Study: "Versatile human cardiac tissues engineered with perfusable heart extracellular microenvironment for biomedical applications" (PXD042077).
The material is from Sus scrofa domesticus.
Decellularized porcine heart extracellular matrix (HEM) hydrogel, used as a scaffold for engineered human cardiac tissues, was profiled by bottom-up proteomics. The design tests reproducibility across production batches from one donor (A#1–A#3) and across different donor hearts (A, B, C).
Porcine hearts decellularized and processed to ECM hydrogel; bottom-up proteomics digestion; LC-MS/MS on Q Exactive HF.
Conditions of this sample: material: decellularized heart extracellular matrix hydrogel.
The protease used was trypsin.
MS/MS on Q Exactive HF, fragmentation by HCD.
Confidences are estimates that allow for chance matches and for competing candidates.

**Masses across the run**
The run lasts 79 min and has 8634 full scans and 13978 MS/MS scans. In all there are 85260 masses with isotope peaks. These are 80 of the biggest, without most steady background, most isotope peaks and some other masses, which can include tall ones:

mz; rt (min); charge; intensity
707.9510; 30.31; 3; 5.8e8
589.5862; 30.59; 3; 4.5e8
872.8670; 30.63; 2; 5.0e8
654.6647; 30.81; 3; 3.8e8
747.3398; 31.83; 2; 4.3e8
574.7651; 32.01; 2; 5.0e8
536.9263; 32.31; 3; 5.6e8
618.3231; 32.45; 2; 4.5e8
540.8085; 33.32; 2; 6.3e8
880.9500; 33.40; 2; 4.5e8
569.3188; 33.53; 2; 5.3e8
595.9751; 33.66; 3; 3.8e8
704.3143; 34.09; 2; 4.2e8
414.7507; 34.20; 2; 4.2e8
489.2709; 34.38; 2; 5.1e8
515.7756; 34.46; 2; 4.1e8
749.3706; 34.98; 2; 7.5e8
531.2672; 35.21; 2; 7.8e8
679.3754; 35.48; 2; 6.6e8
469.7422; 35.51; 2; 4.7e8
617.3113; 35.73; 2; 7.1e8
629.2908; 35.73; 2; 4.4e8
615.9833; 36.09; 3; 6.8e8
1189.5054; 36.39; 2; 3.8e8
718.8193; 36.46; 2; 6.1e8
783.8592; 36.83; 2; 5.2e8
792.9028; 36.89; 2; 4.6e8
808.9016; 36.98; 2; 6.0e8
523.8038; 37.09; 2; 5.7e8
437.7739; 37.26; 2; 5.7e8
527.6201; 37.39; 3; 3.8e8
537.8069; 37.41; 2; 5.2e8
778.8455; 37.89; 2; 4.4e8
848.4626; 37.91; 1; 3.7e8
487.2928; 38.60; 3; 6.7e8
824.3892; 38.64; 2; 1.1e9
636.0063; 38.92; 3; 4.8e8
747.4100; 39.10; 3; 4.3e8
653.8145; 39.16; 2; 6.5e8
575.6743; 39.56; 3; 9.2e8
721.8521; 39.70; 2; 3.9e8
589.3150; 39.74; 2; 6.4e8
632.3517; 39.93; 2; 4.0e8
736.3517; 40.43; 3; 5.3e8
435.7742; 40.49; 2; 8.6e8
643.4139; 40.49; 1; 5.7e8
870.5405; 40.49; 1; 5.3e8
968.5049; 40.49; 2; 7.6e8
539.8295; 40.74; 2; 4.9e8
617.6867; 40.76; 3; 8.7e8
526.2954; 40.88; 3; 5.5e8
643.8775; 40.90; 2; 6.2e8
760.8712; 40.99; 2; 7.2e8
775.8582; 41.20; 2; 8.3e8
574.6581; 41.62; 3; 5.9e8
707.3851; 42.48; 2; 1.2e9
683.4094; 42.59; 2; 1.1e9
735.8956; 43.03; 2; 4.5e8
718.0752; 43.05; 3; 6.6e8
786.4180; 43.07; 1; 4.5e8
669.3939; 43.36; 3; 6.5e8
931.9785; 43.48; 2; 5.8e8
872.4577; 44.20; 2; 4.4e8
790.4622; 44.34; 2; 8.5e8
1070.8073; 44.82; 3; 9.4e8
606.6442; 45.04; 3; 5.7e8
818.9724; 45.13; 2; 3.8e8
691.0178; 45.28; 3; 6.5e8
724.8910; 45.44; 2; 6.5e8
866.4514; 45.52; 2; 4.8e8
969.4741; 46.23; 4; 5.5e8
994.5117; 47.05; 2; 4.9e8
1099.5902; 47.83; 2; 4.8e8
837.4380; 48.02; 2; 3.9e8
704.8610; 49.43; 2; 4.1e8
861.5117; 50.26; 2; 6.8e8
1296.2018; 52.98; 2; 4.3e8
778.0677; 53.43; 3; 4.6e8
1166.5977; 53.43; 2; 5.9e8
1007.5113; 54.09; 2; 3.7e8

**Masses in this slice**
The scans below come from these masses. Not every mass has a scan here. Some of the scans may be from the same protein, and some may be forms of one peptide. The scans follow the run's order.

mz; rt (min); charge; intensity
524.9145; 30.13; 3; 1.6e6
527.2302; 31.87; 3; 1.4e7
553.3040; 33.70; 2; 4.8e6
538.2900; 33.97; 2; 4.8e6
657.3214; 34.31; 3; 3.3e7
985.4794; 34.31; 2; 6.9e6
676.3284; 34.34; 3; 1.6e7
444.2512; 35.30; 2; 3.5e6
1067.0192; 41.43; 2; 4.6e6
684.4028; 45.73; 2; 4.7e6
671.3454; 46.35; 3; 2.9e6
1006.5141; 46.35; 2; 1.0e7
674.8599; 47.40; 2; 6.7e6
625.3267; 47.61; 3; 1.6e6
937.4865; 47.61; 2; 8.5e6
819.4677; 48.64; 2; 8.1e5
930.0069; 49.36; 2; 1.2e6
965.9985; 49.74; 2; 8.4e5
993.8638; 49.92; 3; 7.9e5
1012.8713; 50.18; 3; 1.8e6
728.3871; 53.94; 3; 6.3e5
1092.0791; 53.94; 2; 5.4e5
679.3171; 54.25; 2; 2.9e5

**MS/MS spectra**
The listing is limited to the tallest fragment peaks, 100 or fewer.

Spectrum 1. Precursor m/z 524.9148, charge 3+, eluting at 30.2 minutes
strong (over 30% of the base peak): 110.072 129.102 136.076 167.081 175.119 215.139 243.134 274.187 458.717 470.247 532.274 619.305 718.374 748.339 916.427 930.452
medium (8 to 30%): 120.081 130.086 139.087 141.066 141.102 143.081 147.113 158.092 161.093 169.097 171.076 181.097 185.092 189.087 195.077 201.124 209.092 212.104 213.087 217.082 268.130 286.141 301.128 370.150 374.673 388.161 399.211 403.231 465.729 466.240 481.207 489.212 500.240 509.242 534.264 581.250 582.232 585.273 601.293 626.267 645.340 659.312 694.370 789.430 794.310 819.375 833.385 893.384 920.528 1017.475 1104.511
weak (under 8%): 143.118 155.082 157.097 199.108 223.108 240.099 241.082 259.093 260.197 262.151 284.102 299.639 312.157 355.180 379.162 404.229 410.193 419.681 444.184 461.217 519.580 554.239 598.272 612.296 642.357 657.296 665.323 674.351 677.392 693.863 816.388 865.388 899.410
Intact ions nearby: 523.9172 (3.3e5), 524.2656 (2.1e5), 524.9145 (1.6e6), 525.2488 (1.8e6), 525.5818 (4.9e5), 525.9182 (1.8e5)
Plausible peptides:
  LEEPSTPAYDAHSR, 99%
Fragment matches:
110.072	imm. H
136.076	imm. Y
158.092	y1-NH3
175.119	y1
215.139	a2
243.134	b2
262.151	y2
268.130	internal PST-H2O
286.141	internal PST
374.673	y6^2+
399.211	y3
410.193	y7^2+
458.717	y8^2+
470.247	y4
500.240	y9-H2O^2+
509.242	y9^2+
585.273	y5
748.339	y6
819.375	y7
916.427	y8
1017.475	y9
1104.511	y10

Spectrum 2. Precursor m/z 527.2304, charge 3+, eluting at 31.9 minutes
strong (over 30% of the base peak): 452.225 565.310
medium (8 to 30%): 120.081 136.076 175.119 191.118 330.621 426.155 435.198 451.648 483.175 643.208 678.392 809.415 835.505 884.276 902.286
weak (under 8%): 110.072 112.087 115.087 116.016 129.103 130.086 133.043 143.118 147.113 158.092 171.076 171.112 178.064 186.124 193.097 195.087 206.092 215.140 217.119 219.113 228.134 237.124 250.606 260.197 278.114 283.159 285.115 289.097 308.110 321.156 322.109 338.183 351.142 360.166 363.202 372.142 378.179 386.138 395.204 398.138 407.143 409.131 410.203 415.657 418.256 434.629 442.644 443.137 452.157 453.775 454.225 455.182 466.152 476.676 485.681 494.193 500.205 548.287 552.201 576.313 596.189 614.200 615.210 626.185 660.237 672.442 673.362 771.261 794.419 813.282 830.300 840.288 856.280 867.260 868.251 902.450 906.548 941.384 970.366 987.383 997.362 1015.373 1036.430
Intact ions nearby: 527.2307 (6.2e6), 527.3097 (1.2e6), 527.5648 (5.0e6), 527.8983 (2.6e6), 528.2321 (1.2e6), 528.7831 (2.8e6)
Plausible peptides: not identified

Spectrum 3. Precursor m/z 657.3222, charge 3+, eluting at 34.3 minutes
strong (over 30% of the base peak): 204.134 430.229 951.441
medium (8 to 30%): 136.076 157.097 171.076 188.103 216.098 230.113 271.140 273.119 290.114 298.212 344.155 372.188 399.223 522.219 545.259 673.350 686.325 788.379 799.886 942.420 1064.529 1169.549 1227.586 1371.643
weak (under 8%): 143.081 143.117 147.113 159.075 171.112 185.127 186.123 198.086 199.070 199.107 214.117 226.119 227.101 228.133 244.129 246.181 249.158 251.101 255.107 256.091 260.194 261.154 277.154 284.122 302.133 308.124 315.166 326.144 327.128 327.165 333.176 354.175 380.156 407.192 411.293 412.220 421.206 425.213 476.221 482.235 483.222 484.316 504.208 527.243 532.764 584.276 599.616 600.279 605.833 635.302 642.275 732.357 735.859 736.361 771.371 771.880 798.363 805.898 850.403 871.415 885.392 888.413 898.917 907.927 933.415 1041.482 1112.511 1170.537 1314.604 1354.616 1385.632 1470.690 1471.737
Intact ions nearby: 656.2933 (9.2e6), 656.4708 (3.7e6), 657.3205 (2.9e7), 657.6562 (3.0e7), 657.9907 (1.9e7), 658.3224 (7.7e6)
Plausible peptides:
  GVNTGAVGSYIYDKDPEGK, 99%
Fragment matches:
136.076	imm. Y
143.117	internal AV-CO
147.113	y1
157.097	b2
159.075	internal TG
171.112	internal AV
186.123	y2-H2O
188.103	internal NT-CO
198.086	internal NT-H2O
199.107	internal PE-CO
204.134	y2
214.117	internal VN
216.098	internal NT
227.101	internal PE
228.133	internal GAV
230.113	internal TGA
244.129	internal DK
249.158	internal YI-CO
251.101	internal SY
255.107	internal NTG-H2O
271.140	b3
273.119	internal NTG
277.154	internal YI
284.122	internal PEG
290.114	internal GSY-H2O
308.124	internal GSY
315.166	y3-H2O
333.176	y3
344.155	internal NTGA
354.175	b4-H2O
372.188	b4
407.192	internal YDK
412.220	y4-H2O
421.206	internal GSYI
430.229	y4
476.221	y8^2+
482.235	b6-H2O
483.222	b6-NH3
522.219	internal YDKD
527.243	y5-H2O
532.764	y9^2+
545.259	y5
673.350	y6
686.325	y12^2+
735.859	y13^2+
736.361	y13^2+ isotope
771.371	y14^2+
788.379	y7
799.886	y15^2+
850.403	y16^2+
888.413	b10-H2O
898.917	y17-NH3^2+
951.441	y8
1064.529	y9
1227.586	y10
1354.616	y12-NH3
1371.643	y12

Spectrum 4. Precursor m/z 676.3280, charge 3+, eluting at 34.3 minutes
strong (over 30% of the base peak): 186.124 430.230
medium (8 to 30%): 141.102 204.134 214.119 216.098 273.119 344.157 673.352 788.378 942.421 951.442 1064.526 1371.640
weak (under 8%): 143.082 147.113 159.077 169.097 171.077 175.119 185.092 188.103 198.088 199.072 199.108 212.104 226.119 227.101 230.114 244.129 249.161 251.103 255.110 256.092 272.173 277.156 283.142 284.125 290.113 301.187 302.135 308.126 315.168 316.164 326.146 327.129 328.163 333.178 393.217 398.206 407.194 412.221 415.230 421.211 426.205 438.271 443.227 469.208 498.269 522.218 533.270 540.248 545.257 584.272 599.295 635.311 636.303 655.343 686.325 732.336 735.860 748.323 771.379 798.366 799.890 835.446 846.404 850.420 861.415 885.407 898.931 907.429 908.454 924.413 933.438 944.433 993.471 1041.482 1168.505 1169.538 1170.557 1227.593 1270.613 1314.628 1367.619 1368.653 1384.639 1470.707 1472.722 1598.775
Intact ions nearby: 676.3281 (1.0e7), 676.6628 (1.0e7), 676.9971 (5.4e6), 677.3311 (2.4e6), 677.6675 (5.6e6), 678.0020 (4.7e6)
Relative to scan 3, the neutral mass is about 57.02 Da heavier. The peaks in common include that scan's y9, y10, y12, y12^2+, y13^2+, y14^2+, y15^2+ and y16^2+. Moved by the same mass: that scan's b2 to 214.119, b3 to 328.163.
Plausible peptides:
  [Carbamidomethyl]-GVNTGAVGSYIYDKDPEGK, 65%
  something else, 35%
Fragment matches:
147.113	y1
159.077	internal TG
186.124	a2
188.103	internal NT-CO
198.088	internal NT-H2O
199.108	internal PE-CO
204.134	y2
212.104	internal TGA-H2O
214.119	b2
216.098	internal NT
227.101	internal PE
230.114	internal TGA
244.129	internal DK
249.161	internal YI-CO
251.103	internal SY
255.110	internal NTG-H2O
273.119	internal NTG
277.156	internal YI
284.125	internal PEG
290.113	internal GSY-H2O
308.126	internal GSY
315.168	y3-H2O
328.163	b3
333.178	y3
344.157	internal NTGA
407.194	internal YDK
412.221	y4-H2O
421.211	internal GSYI
430.230	y4
469.208	b5-NH3
522.218	internal YDKD
545.257	y5
655.343	y6-H2O
673.352	y6
686.325	y12^2+
735.860	y13^2+
771.379	y14^2+
788.378	y7
799.890	y15^2+
850.420	y16^2+
907.429	y17^2+
933.438	y8-H2O
951.442	y8
1064.526	y9
1227.593	y10
1314.628	y11
1371.640	y12
1470.707	y13
1598.775	y15

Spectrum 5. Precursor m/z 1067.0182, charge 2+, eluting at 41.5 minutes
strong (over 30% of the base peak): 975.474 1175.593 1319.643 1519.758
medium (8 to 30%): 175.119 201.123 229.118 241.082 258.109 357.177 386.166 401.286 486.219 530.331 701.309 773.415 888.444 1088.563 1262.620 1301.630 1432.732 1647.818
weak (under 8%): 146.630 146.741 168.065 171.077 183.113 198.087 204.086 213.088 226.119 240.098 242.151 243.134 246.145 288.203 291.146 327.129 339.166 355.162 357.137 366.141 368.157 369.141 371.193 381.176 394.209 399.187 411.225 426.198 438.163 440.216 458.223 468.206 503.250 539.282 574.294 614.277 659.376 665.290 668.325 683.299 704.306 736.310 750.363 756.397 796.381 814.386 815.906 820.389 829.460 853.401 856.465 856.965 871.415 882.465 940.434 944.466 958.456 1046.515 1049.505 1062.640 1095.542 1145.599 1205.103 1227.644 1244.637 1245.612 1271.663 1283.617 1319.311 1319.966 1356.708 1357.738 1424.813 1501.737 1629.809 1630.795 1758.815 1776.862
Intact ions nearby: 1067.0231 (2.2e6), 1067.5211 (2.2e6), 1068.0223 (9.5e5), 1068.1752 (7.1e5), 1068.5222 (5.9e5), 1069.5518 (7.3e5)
Plausible peptides:
  DLQEQSLGSSLSDNEELIR, 99%
Fragment matches:
175.119	y1
201.123	a2
229.118	b2
240.098	internal QE-H2O
242.151	internal LQ
243.134	internal EL
258.109	internal QE
288.203	y2
339.166	b3-H2O
357.177	b3
368.157	internal QEQ-H2O
371.193	internal LQE
386.166	internal QEQ
401.286	y3
458.223	a4
468.206	b4-H2O
486.219	b4
530.331	y4
614.277	b5
659.376	y5
683.299	b6-H2O
701.309	b6
756.397	y6-NH3
773.415	y6
796.381	b7-H2O
814.386	b7
815.906	y15-NH3^2+
853.401	b8-H2O
871.415	b8
888.444	y7
940.434	b9-H2O
958.456	b9
975.474	y8
1088.563	y9
1175.593	y10
1245.612	b12
1262.620	y11
1301.630	y12-H2O
1319.643	y12
1432.732	y13
1501.737	y14-H2O
1519.758	y14
1629.809	y15-H2O
1630.795	y15-NH3
1647.818	y15
1776.862	y16

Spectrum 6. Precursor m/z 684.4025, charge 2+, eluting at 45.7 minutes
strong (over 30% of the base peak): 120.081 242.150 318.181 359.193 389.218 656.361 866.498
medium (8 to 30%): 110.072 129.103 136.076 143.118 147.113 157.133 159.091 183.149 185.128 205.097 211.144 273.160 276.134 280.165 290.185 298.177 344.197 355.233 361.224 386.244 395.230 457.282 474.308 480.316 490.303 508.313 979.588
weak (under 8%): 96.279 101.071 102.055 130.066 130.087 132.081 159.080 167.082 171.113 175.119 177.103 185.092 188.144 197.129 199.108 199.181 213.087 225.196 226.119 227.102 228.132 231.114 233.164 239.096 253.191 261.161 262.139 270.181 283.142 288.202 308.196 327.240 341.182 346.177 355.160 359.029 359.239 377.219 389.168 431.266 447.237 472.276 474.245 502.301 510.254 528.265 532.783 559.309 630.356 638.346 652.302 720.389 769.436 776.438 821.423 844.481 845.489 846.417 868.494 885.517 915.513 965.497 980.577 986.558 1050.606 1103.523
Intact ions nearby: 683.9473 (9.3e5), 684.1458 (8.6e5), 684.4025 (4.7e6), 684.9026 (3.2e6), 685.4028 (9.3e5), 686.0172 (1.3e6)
Plausible peptides:
  FGLAIPIPSLPDK, 99%
Fragment matches:
120.081	imm. F
129.103	y1-H2O
130.087	y1-NH3
143.118	internal GL-CO
147.113	y1
157.133	internal LA-CO
167.082	internal PS-H2O
171.113	internal GL
177.103	a2
183.149	internal IP-CO
185.092	internal PS
185.128	internal LA
205.097	b2
211.144	internal IP
213.087	internal PD
242.150	internal GLA
262.139	y2
280.165	internal IPS-H2O
290.185	a3
298.177	internal IPS
308.196	internal PIP
318.181	b3
341.182	y3-H2O
355.233	internal GLAI
359.193	y3
361.224	a4
389.218	b4
395.230	internal PIPS
472.276	y4
474.308	a5
502.301	b5
508.313	internal PIPSL
510.254	internal PSLPD
559.309	y5
638.346	y6-H2O
656.361	y6
866.498	y8
979.588	y9

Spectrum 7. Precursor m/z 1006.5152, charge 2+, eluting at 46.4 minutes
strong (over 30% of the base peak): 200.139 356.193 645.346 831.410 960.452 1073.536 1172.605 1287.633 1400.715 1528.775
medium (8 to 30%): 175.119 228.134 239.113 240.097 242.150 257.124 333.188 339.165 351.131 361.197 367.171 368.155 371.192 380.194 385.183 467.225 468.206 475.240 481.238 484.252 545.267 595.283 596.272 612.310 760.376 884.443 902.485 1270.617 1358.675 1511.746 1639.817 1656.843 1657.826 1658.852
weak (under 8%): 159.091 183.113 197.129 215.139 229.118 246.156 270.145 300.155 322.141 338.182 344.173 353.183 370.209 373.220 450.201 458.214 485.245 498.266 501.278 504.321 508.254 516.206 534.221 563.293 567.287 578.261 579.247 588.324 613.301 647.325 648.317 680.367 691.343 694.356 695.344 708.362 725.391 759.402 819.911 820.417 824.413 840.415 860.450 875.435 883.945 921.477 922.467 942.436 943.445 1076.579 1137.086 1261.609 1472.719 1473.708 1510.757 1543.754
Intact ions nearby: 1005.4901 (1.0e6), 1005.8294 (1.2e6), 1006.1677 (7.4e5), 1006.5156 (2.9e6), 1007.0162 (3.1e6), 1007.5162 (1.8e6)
Plausible peptides:
  NLQQQLDVLEADGLNWR, 99%
Fragment matches:
159.091	imm. W
175.119	y1
200.139	a2
228.134	b2
229.118	internal LD
242.150	internal LQ
257.124	internal QQ
338.182	b3-H2O
339.165	b3-NH3
344.173	y2-NH3
356.193	b3
361.197	y2
370.209	internal LQQ
385.183	internal QQQ
458.214	y3-NH3
467.225	b4-NH3
475.240	y3
484.252	b4
498.266	internal LQQQ
588.324	y4
595.283	b5-NH3
612.310	b5
645.346	y5
708.362	b6-NH3
725.391	b6
760.376	y6
819.911	y14-H2O^2+
820.417	y14-H2O^2+ isotope
831.410	y7
840.415	b7
883.945	y15-H2O^2+
884.443	y15-NH3^2+
921.477	b8-H2O
922.467	b8-NH3
942.436	y8-H2O
943.445	y8-H2O isotope
960.452	y8
1073.536	y9
1172.605	y10
1287.633	y11
1400.715	y12
1510.757	y13-H2O
1511.746	y13-NH3
1528.775	y13
1639.817	y14-NH3
1656.843	y14

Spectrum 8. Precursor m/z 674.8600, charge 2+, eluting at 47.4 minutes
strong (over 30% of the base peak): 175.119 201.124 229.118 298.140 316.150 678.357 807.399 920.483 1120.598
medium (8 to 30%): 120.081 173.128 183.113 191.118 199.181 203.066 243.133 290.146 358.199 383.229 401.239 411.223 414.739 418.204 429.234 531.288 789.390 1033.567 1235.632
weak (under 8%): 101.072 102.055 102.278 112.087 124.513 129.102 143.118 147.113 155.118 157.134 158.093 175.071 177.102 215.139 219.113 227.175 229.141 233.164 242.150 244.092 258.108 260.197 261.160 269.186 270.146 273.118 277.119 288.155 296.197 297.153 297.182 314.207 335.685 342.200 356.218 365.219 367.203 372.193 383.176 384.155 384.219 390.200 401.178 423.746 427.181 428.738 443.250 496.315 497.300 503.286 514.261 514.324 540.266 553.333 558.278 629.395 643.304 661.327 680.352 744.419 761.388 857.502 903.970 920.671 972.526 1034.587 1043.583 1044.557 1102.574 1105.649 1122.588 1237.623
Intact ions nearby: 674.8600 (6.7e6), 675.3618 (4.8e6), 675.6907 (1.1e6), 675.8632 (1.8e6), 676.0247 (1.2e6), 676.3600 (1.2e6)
Plausible peptides:
  IDSLLEFLQDR, 99%
Fragment matches:
101.072	imm. Q
102.055	imm. E
112.087	imm. R-NH3
120.081	imm. F
158.093	y1-NH3
175.071	internal DS-CO
175.119	y1
199.181	internal LL-CO
201.124	a2
203.066	internal DS
215.139	internal LE-CO
227.175	internal LL
229.118	b2
233.164	internal FL-CO
242.150	internal LQ
243.133	internal LE
244.092	internal QD
261.160	internal FL
273.118	y2-NH3
277.119	internal EF
288.155	a3
290.146	y2
296.197	internal SLL-H2O
298.140	b3-H2O
314.207	internal SLL
316.150	b3
356.218	internal LLE
372.193	internal LEF-H2O
390.200	internal LEF
401.178	y3-NH3
401.239	a4
411.223	b4-H2O
418.204	y3
429.234	b4
443.250	internal SLLE
503.286	internal LLEF
514.261	y4-NH3
531.288	y4
661.327	y5-NH3
678.357	y5
789.390	y6-H2O
807.399	y6
920.483	y7
1033.567	y8
1120.598	y9
1235.632	y10

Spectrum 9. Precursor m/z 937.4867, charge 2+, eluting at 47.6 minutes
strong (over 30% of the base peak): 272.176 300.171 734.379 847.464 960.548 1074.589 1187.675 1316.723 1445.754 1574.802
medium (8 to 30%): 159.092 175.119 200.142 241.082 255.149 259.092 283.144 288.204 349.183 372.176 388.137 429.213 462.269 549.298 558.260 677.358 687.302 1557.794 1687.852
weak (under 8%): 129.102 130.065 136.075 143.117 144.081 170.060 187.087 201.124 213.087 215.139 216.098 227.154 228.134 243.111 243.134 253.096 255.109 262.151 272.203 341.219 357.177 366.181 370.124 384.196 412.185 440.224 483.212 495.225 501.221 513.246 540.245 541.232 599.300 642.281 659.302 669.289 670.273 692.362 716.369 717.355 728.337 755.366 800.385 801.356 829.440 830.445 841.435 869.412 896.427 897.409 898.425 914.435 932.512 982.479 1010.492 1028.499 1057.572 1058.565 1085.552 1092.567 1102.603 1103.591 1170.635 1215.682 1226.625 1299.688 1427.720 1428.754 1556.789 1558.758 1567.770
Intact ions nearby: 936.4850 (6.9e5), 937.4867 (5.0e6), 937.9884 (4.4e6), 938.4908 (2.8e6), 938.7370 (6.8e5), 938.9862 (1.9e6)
Plausible peptides:
  WLEEELNILGQSISSR, 99%
Fragment matches:
159.092	imm. W
175.119	y1
201.124	internal SI
215.139	internal LE-CO
216.098	internal QS
228.134	internal LN
241.082	internal EE-H2O
243.134	internal LE
259.092	internal EE
262.151	y2
272.176	a2
300.171	b2
341.219	internal LNI
349.183	y3
357.177	internal ELN
370.124	internal EEE-H2O
372.176	internal LEE
388.137	internal EEE
429.213	b3
462.269	y4
501.221	internal LEEE
540.245	b4-H2O
549.298	y5
558.260	b4
659.302	a5
669.289	b5-H2O
677.358	y6
687.302	b5
716.369	y7-H2O
717.355	y7-NH3
734.379	y7
800.385	b6
830.445	y8-NH3
847.464	y8
897.409	b7-NH3
914.435	b7
960.548	y9
1010.492	b8-NH3
1057.572	y10-NH3
1074.589	y10
1187.675	y11
1299.688	y12-NH3
1316.723	y12
1445.754	y13
1556.789	y14-H2O
1557.794	y14-H2O isotope
1574.802	y14

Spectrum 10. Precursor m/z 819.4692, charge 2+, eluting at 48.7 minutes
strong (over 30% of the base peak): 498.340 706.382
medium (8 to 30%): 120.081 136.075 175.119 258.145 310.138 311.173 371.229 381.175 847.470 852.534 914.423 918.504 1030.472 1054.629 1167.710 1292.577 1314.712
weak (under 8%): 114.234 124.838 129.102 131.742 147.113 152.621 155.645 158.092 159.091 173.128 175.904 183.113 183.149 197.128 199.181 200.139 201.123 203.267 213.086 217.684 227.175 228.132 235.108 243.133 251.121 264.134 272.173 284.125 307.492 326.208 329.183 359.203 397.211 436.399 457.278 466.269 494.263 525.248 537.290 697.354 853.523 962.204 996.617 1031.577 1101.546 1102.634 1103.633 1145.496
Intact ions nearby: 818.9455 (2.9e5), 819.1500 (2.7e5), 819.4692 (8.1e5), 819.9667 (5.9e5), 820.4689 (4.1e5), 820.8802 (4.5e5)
Plausible peptides:
  LLPPDALASFDPLLR, 98%
Fragment matches:
120.081	imm. F
158.092	y1-NH3
175.119	y1
199.181	a2
213.086	internal PD
227.175	b2
235.108	internal SF
284.125	internal PDA
310.138	internal PPD
381.175	internal PPDA
397.211	internal PDAL
494.263	internal PPDAL
498.340	y4
706.382	y13^2+
847.470	y7
918.504	y8
1102.634	y10
1103.633	y10 isotope
1314.712	y12

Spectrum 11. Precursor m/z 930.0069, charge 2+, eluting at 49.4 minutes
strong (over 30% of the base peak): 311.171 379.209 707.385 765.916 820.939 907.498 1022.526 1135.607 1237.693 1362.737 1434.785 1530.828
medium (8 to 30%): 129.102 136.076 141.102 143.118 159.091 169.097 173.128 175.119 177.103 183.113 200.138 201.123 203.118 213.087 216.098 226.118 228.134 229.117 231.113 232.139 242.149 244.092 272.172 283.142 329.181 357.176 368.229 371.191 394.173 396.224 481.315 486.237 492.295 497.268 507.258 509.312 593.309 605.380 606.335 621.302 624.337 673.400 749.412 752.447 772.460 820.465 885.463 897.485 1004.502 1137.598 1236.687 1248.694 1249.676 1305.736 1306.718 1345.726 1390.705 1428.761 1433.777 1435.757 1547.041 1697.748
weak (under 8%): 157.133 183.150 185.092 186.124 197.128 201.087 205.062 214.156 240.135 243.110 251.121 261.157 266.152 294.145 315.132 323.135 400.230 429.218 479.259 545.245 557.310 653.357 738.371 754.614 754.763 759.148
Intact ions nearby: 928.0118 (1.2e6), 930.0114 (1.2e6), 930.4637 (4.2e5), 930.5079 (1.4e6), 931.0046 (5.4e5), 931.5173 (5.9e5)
Plausible peptides:
  LSQPAGGLLDSITNIFGR, 99%
Fragment matches:
141.102	internal PA-CO
169.097	internal PA
173.128	a2
175.119	y1
183.113	b2-H2O
200.138	internal NI-CO
201.123	b2
216.098	internal SQ
226.118	internal QP
228.134	internal NI
229.117	internal LD
232.139	y2
261.157	internal IF
283.142	internal PAGG
311.171	b3-H2O
329.181	b3
379.209	y3
396.224	internal PAGGL
479.259	b5-H2O
492.295	y4
497.268	b5
593.309	b7-H2O
606.335	y5
653.357	y12^2+
707.385	y6
765.916	y15^2+
820.465	y7
820.939	y16-H2O^2+
907.498	y8
1022.526	y9
1135.607	y10
1248.694	y11
1362.737	y13
1433.777	y14
1434.785	y14 isotope
1530.828	y15

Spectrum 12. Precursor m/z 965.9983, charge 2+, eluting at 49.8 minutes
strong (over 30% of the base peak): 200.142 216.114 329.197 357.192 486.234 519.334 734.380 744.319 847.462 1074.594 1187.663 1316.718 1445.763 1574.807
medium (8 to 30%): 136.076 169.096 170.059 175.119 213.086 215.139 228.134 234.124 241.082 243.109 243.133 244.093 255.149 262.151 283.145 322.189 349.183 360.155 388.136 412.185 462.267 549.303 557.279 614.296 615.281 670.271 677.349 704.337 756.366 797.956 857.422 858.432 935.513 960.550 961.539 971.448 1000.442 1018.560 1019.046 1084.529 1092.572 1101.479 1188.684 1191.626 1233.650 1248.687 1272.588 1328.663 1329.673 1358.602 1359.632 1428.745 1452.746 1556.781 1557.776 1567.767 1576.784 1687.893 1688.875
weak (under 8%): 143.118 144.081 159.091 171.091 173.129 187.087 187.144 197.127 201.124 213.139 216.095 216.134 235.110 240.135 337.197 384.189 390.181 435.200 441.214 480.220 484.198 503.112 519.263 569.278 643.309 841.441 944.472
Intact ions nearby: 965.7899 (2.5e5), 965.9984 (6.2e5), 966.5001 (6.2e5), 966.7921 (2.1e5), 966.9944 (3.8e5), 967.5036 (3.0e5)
Against scan 9, this peptide measures about 57.02 Da heavier. Recurring here: scan 9's y7, y8, y9, y10, y11, y12, y13 and y14. Shifted by that mass: that scan's b2 to 357.192, b3 to 486.234, b4 to 615.281, b5 to 744.319, b7 to 971.448.
Plausible peptides:
  [Carbamidomethyl]-WLEEELNILGQSISSR, 80%
  something else, 20%
Fragment matches:
159.091	imm. W
173.129	internal SI-CO
175.119	y1
201.124	internal SI
215.139	internal LE-CO
216.114	a1
228.134	internal LN
243.133	internal LE
262.151	y2
329.197	a2
349.183	y3
357.192	b2
388.136	internal EEE
462.267	y4
486.234	b3
549.303	y5
615.281	b4
677.349	y6
734.380	y7
744.319	b5
847.462	y8
960.550	y9
971.448	b7
1074.594	y10
1084.529	b8
1187.663	y11
1316.718	y12
1428.745	y13-NH3
1445.763	y13
1556.781	y14-H2O
1557.776	y14-NH3
1574.807	y14
1687.893	y15

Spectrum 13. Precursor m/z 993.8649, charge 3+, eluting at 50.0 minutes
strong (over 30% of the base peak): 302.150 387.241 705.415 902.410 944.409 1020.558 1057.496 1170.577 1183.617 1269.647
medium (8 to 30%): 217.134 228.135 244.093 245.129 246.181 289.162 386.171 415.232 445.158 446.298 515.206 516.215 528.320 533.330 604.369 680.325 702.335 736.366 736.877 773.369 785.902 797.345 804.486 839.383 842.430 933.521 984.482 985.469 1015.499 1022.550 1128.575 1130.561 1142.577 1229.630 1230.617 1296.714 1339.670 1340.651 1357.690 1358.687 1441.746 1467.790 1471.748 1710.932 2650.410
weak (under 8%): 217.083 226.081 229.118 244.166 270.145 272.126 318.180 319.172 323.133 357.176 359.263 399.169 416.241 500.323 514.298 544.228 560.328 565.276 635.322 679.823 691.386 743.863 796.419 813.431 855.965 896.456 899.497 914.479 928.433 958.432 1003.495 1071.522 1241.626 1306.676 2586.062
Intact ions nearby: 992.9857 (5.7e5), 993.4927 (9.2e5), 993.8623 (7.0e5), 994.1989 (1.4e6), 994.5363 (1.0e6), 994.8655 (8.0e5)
Plausible peptides:
  VSSEQEHFLIVPFGLLYSEVTASSLVK, 99%
Fragment matches:
217.083	internal SE
217.134	internal PF-CO
229.118	internal EV
245.129	internal PF
246.181	y2
302.150	internal PFG
318.180	internal FGL
359.263	y3
399.169	b7^2+
415.232	internal PFGL
446.298	y4
528.320	internal PFGLL
533.330	y5
604.369	y6
635.322	b11^2+
691.386	internal PFGLLY
705.415	y7
785.902	b14^2+
797.345	b7
804.486	y8
842.430	b15^2+
855.965	y16^2+
933.521	y9
944.409	b8
1015.499	b18-NH3^2+
1020.558	y10
1057.496	b9
1142.577	a10
1170.577	b10
1183.617	y11
1269.647	b11
1296.714	y12
1358.687	b25-H2O^2+
1710.932	y16

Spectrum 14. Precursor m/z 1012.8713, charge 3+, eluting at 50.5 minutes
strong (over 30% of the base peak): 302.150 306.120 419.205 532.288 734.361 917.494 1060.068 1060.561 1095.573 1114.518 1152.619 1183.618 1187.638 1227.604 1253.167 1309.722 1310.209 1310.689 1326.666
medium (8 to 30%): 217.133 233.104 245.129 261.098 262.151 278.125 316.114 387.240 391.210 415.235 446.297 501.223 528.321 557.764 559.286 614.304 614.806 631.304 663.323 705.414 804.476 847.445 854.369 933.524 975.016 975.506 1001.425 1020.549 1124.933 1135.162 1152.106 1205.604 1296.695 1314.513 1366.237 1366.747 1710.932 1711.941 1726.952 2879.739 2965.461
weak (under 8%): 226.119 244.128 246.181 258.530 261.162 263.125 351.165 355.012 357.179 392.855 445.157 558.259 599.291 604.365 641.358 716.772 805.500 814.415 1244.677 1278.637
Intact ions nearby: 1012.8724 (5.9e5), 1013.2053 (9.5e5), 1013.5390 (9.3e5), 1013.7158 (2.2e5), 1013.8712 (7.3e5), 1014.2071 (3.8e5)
Compared with scan 13, this peptide measures about 57.02 Da heavier. The peaks in common include that scan's y6, y7, y8, y9, y10, y11, y12 and y16. Shifted by that mass: scan 13's b7 to 854.369, b8 to 1001.425, b9 to 1114.518, b10 to 1227.604, b11 to 1326.666.
Plausible peptides:
  [Carbamidomethyl]-VSSEQEHFLIVPFGLLYSEVTASSLVK, 65%
  something else, 35%
Fragment matches:
226.119	b2-H2O
244.128	b2
246.181	y2
302.150	internal PFG
415.235	internal PFGL
446.297	y4
501.223	b8^2+
557.764	b9^2+
604.365	y6
614.304	b10^2+
705.414	y7
804.476	y8
814.415	b14^2+
847.445	y16-NH3^2+
854.369	b7
933.524	y9
1001.425	b8
1020.549	y10
1114.518	b9
1183.618	y11
1227.604	b10
1296.695	y12
1326.666	b11
1710.932	y16
1711.941	y16 isotope

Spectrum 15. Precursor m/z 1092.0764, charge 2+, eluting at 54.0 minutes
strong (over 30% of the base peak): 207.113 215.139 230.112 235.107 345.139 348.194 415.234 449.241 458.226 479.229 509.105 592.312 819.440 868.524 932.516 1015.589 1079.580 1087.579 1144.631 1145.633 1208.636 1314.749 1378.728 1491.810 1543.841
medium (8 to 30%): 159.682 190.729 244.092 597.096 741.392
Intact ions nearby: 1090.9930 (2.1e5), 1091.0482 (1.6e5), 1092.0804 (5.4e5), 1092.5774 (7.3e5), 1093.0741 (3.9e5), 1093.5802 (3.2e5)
Plausible peptides:
  SFLTQDLGLEFLNLINM[Oxidation]AK, 99%
Fragment matches:
207.113	a2
215.139	internal LT
230.112	internal TQ
235.107	b2
244.092	internal QD
345.139	internal TQD
348.194	b3
449.241	b4
458.226	internal LTQD
479.229	y4
592.312	y5
819.440	y7
868.524	y8-CH4SO
932.516	y8
1015.589	y9-CH4SO
1079.580	y9
1144.631	y10-CH4SO
1145.633	y10-CH4SO isotope
1208.636	y10
1314.749	y12-CH4SO
1378.728	y12
1491.810	y13

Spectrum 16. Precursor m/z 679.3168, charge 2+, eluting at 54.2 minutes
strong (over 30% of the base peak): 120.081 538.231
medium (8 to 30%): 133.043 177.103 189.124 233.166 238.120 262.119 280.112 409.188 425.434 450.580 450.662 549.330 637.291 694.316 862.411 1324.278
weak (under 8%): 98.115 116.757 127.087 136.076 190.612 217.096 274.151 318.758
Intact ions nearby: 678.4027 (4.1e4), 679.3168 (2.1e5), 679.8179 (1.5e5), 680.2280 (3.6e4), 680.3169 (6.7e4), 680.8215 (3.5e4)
Plausible peptides:
  [Carbamidomethyl]-FGFEVGPAC[Carbamidomethyl]FLG, 75%
  something else, 25%
Fragment matches:
120.081	imm. F
133.043	imm. C(cam)
177.103	a1
189.124	y2
262.119	b2
409.188	b3
538.231	b4
694.316	b6
862.411	b8

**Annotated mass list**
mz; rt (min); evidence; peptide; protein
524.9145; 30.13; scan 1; LEEPSTPAYDAHSR; TJP1
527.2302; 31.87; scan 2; unlabelled; -
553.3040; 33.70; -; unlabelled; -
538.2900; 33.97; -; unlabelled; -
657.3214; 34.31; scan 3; GVNTGAVGSYIYDKDPEGK; Cysteine-rich protein 2 (A0A8D1Z818)
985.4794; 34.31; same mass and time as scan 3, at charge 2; GVNTGAVGSYIYDKDPEGK; Cysteine-rich protein 2 (A0A8D1Z818)
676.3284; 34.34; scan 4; [Carbamidomethyl]-GVNTGAVGSYIYDKDPEGK (uncertain); Cysteine-rich protein 2 (A0A8D1Z818), if the peptide is right
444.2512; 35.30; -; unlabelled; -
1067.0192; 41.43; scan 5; DLQEQSLGSSLSDNEELIR; Coiled-coil domain-containing protein 141 (A0A8D0Z1M2)
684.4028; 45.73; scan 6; FGLAIPIPSLPDK; Sorting nexin 9 (A0A8D1LQ44)
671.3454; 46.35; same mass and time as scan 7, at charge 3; NLQQQLDVLEADGLNWR; Coiled-coil domain-containing protein 141 (A0A8D0Z1M2)
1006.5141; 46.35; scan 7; NLQQQLDVLEADGLNWR; Coiled-coil domain-containing protein 141 (A0A8D0Z1M2)
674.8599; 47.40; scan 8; IDSLLEFLQDR; Coiled-coil domain-containing protein 141 (A0A8D0Z1M2)
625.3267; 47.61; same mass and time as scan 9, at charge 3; WLEEELNILGQSISSR; Coiled-coil domain-containing protein 141 (A0A8D0Z1M2)
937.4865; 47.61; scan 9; WLEEELNILGQSISSR; Coiled-coil domain-containing protein 141 (A0A8D0Z1M2)
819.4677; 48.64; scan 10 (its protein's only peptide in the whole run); LLPPDALASFDPLLR; TBC1 domain family member 4 (A0A8D0Z3M6) (rests on one peptide)
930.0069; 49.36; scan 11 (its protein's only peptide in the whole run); LSQPAGGLLDSITNIFGR; ATG16L1 (rests on one peptide)
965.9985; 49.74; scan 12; [Carbamidomethyl]-WLEEELNILGQSISSR (uncertain); Coiled-coil domain-containing protein 141 (A0A8D0Z1M2), if the peptide is right
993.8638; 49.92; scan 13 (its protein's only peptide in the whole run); VSSEQEHFLIVPFGLLYSEVTASSLVK; ADD1 (rests on one peptide)
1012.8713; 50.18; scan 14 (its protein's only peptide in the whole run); [Carbamidomethyl]-VSSEQEHFLIVPFGLLYSEVTASSLVK (uncertain); ADD1, if the peptide is right (rests on one peptide)
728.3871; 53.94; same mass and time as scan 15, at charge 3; SFLTQDLGLEFLNLINM[Oxidation]AK; Coiled-coil domain-containing protein 141 (A0A8D0Z1M2)
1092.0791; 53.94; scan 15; SFLTQDLGLEFLNLINM[Oxidation]AK; Coiled-coil domain-containing protein 141 (A0A8D0Z1M2)
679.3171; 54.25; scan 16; [Carbamidomethyl]-FGFEVGPAC[Carbamidomethyl]FLG (uncertain); Fibrillar collagen NC1 domain-containing protein (A0A8D1RWC2), if the peptide is right

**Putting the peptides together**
- Scans 5, 7, 8, 9 and 15: 5 peptides of Coiled-coil domain-containing protein 141 (A0A8D0Z1M2). These scans cover residues 220-230, 271-289, 542-557, 617-635 and 867-883 of its 1528 residues. Scan 12 may belong here too.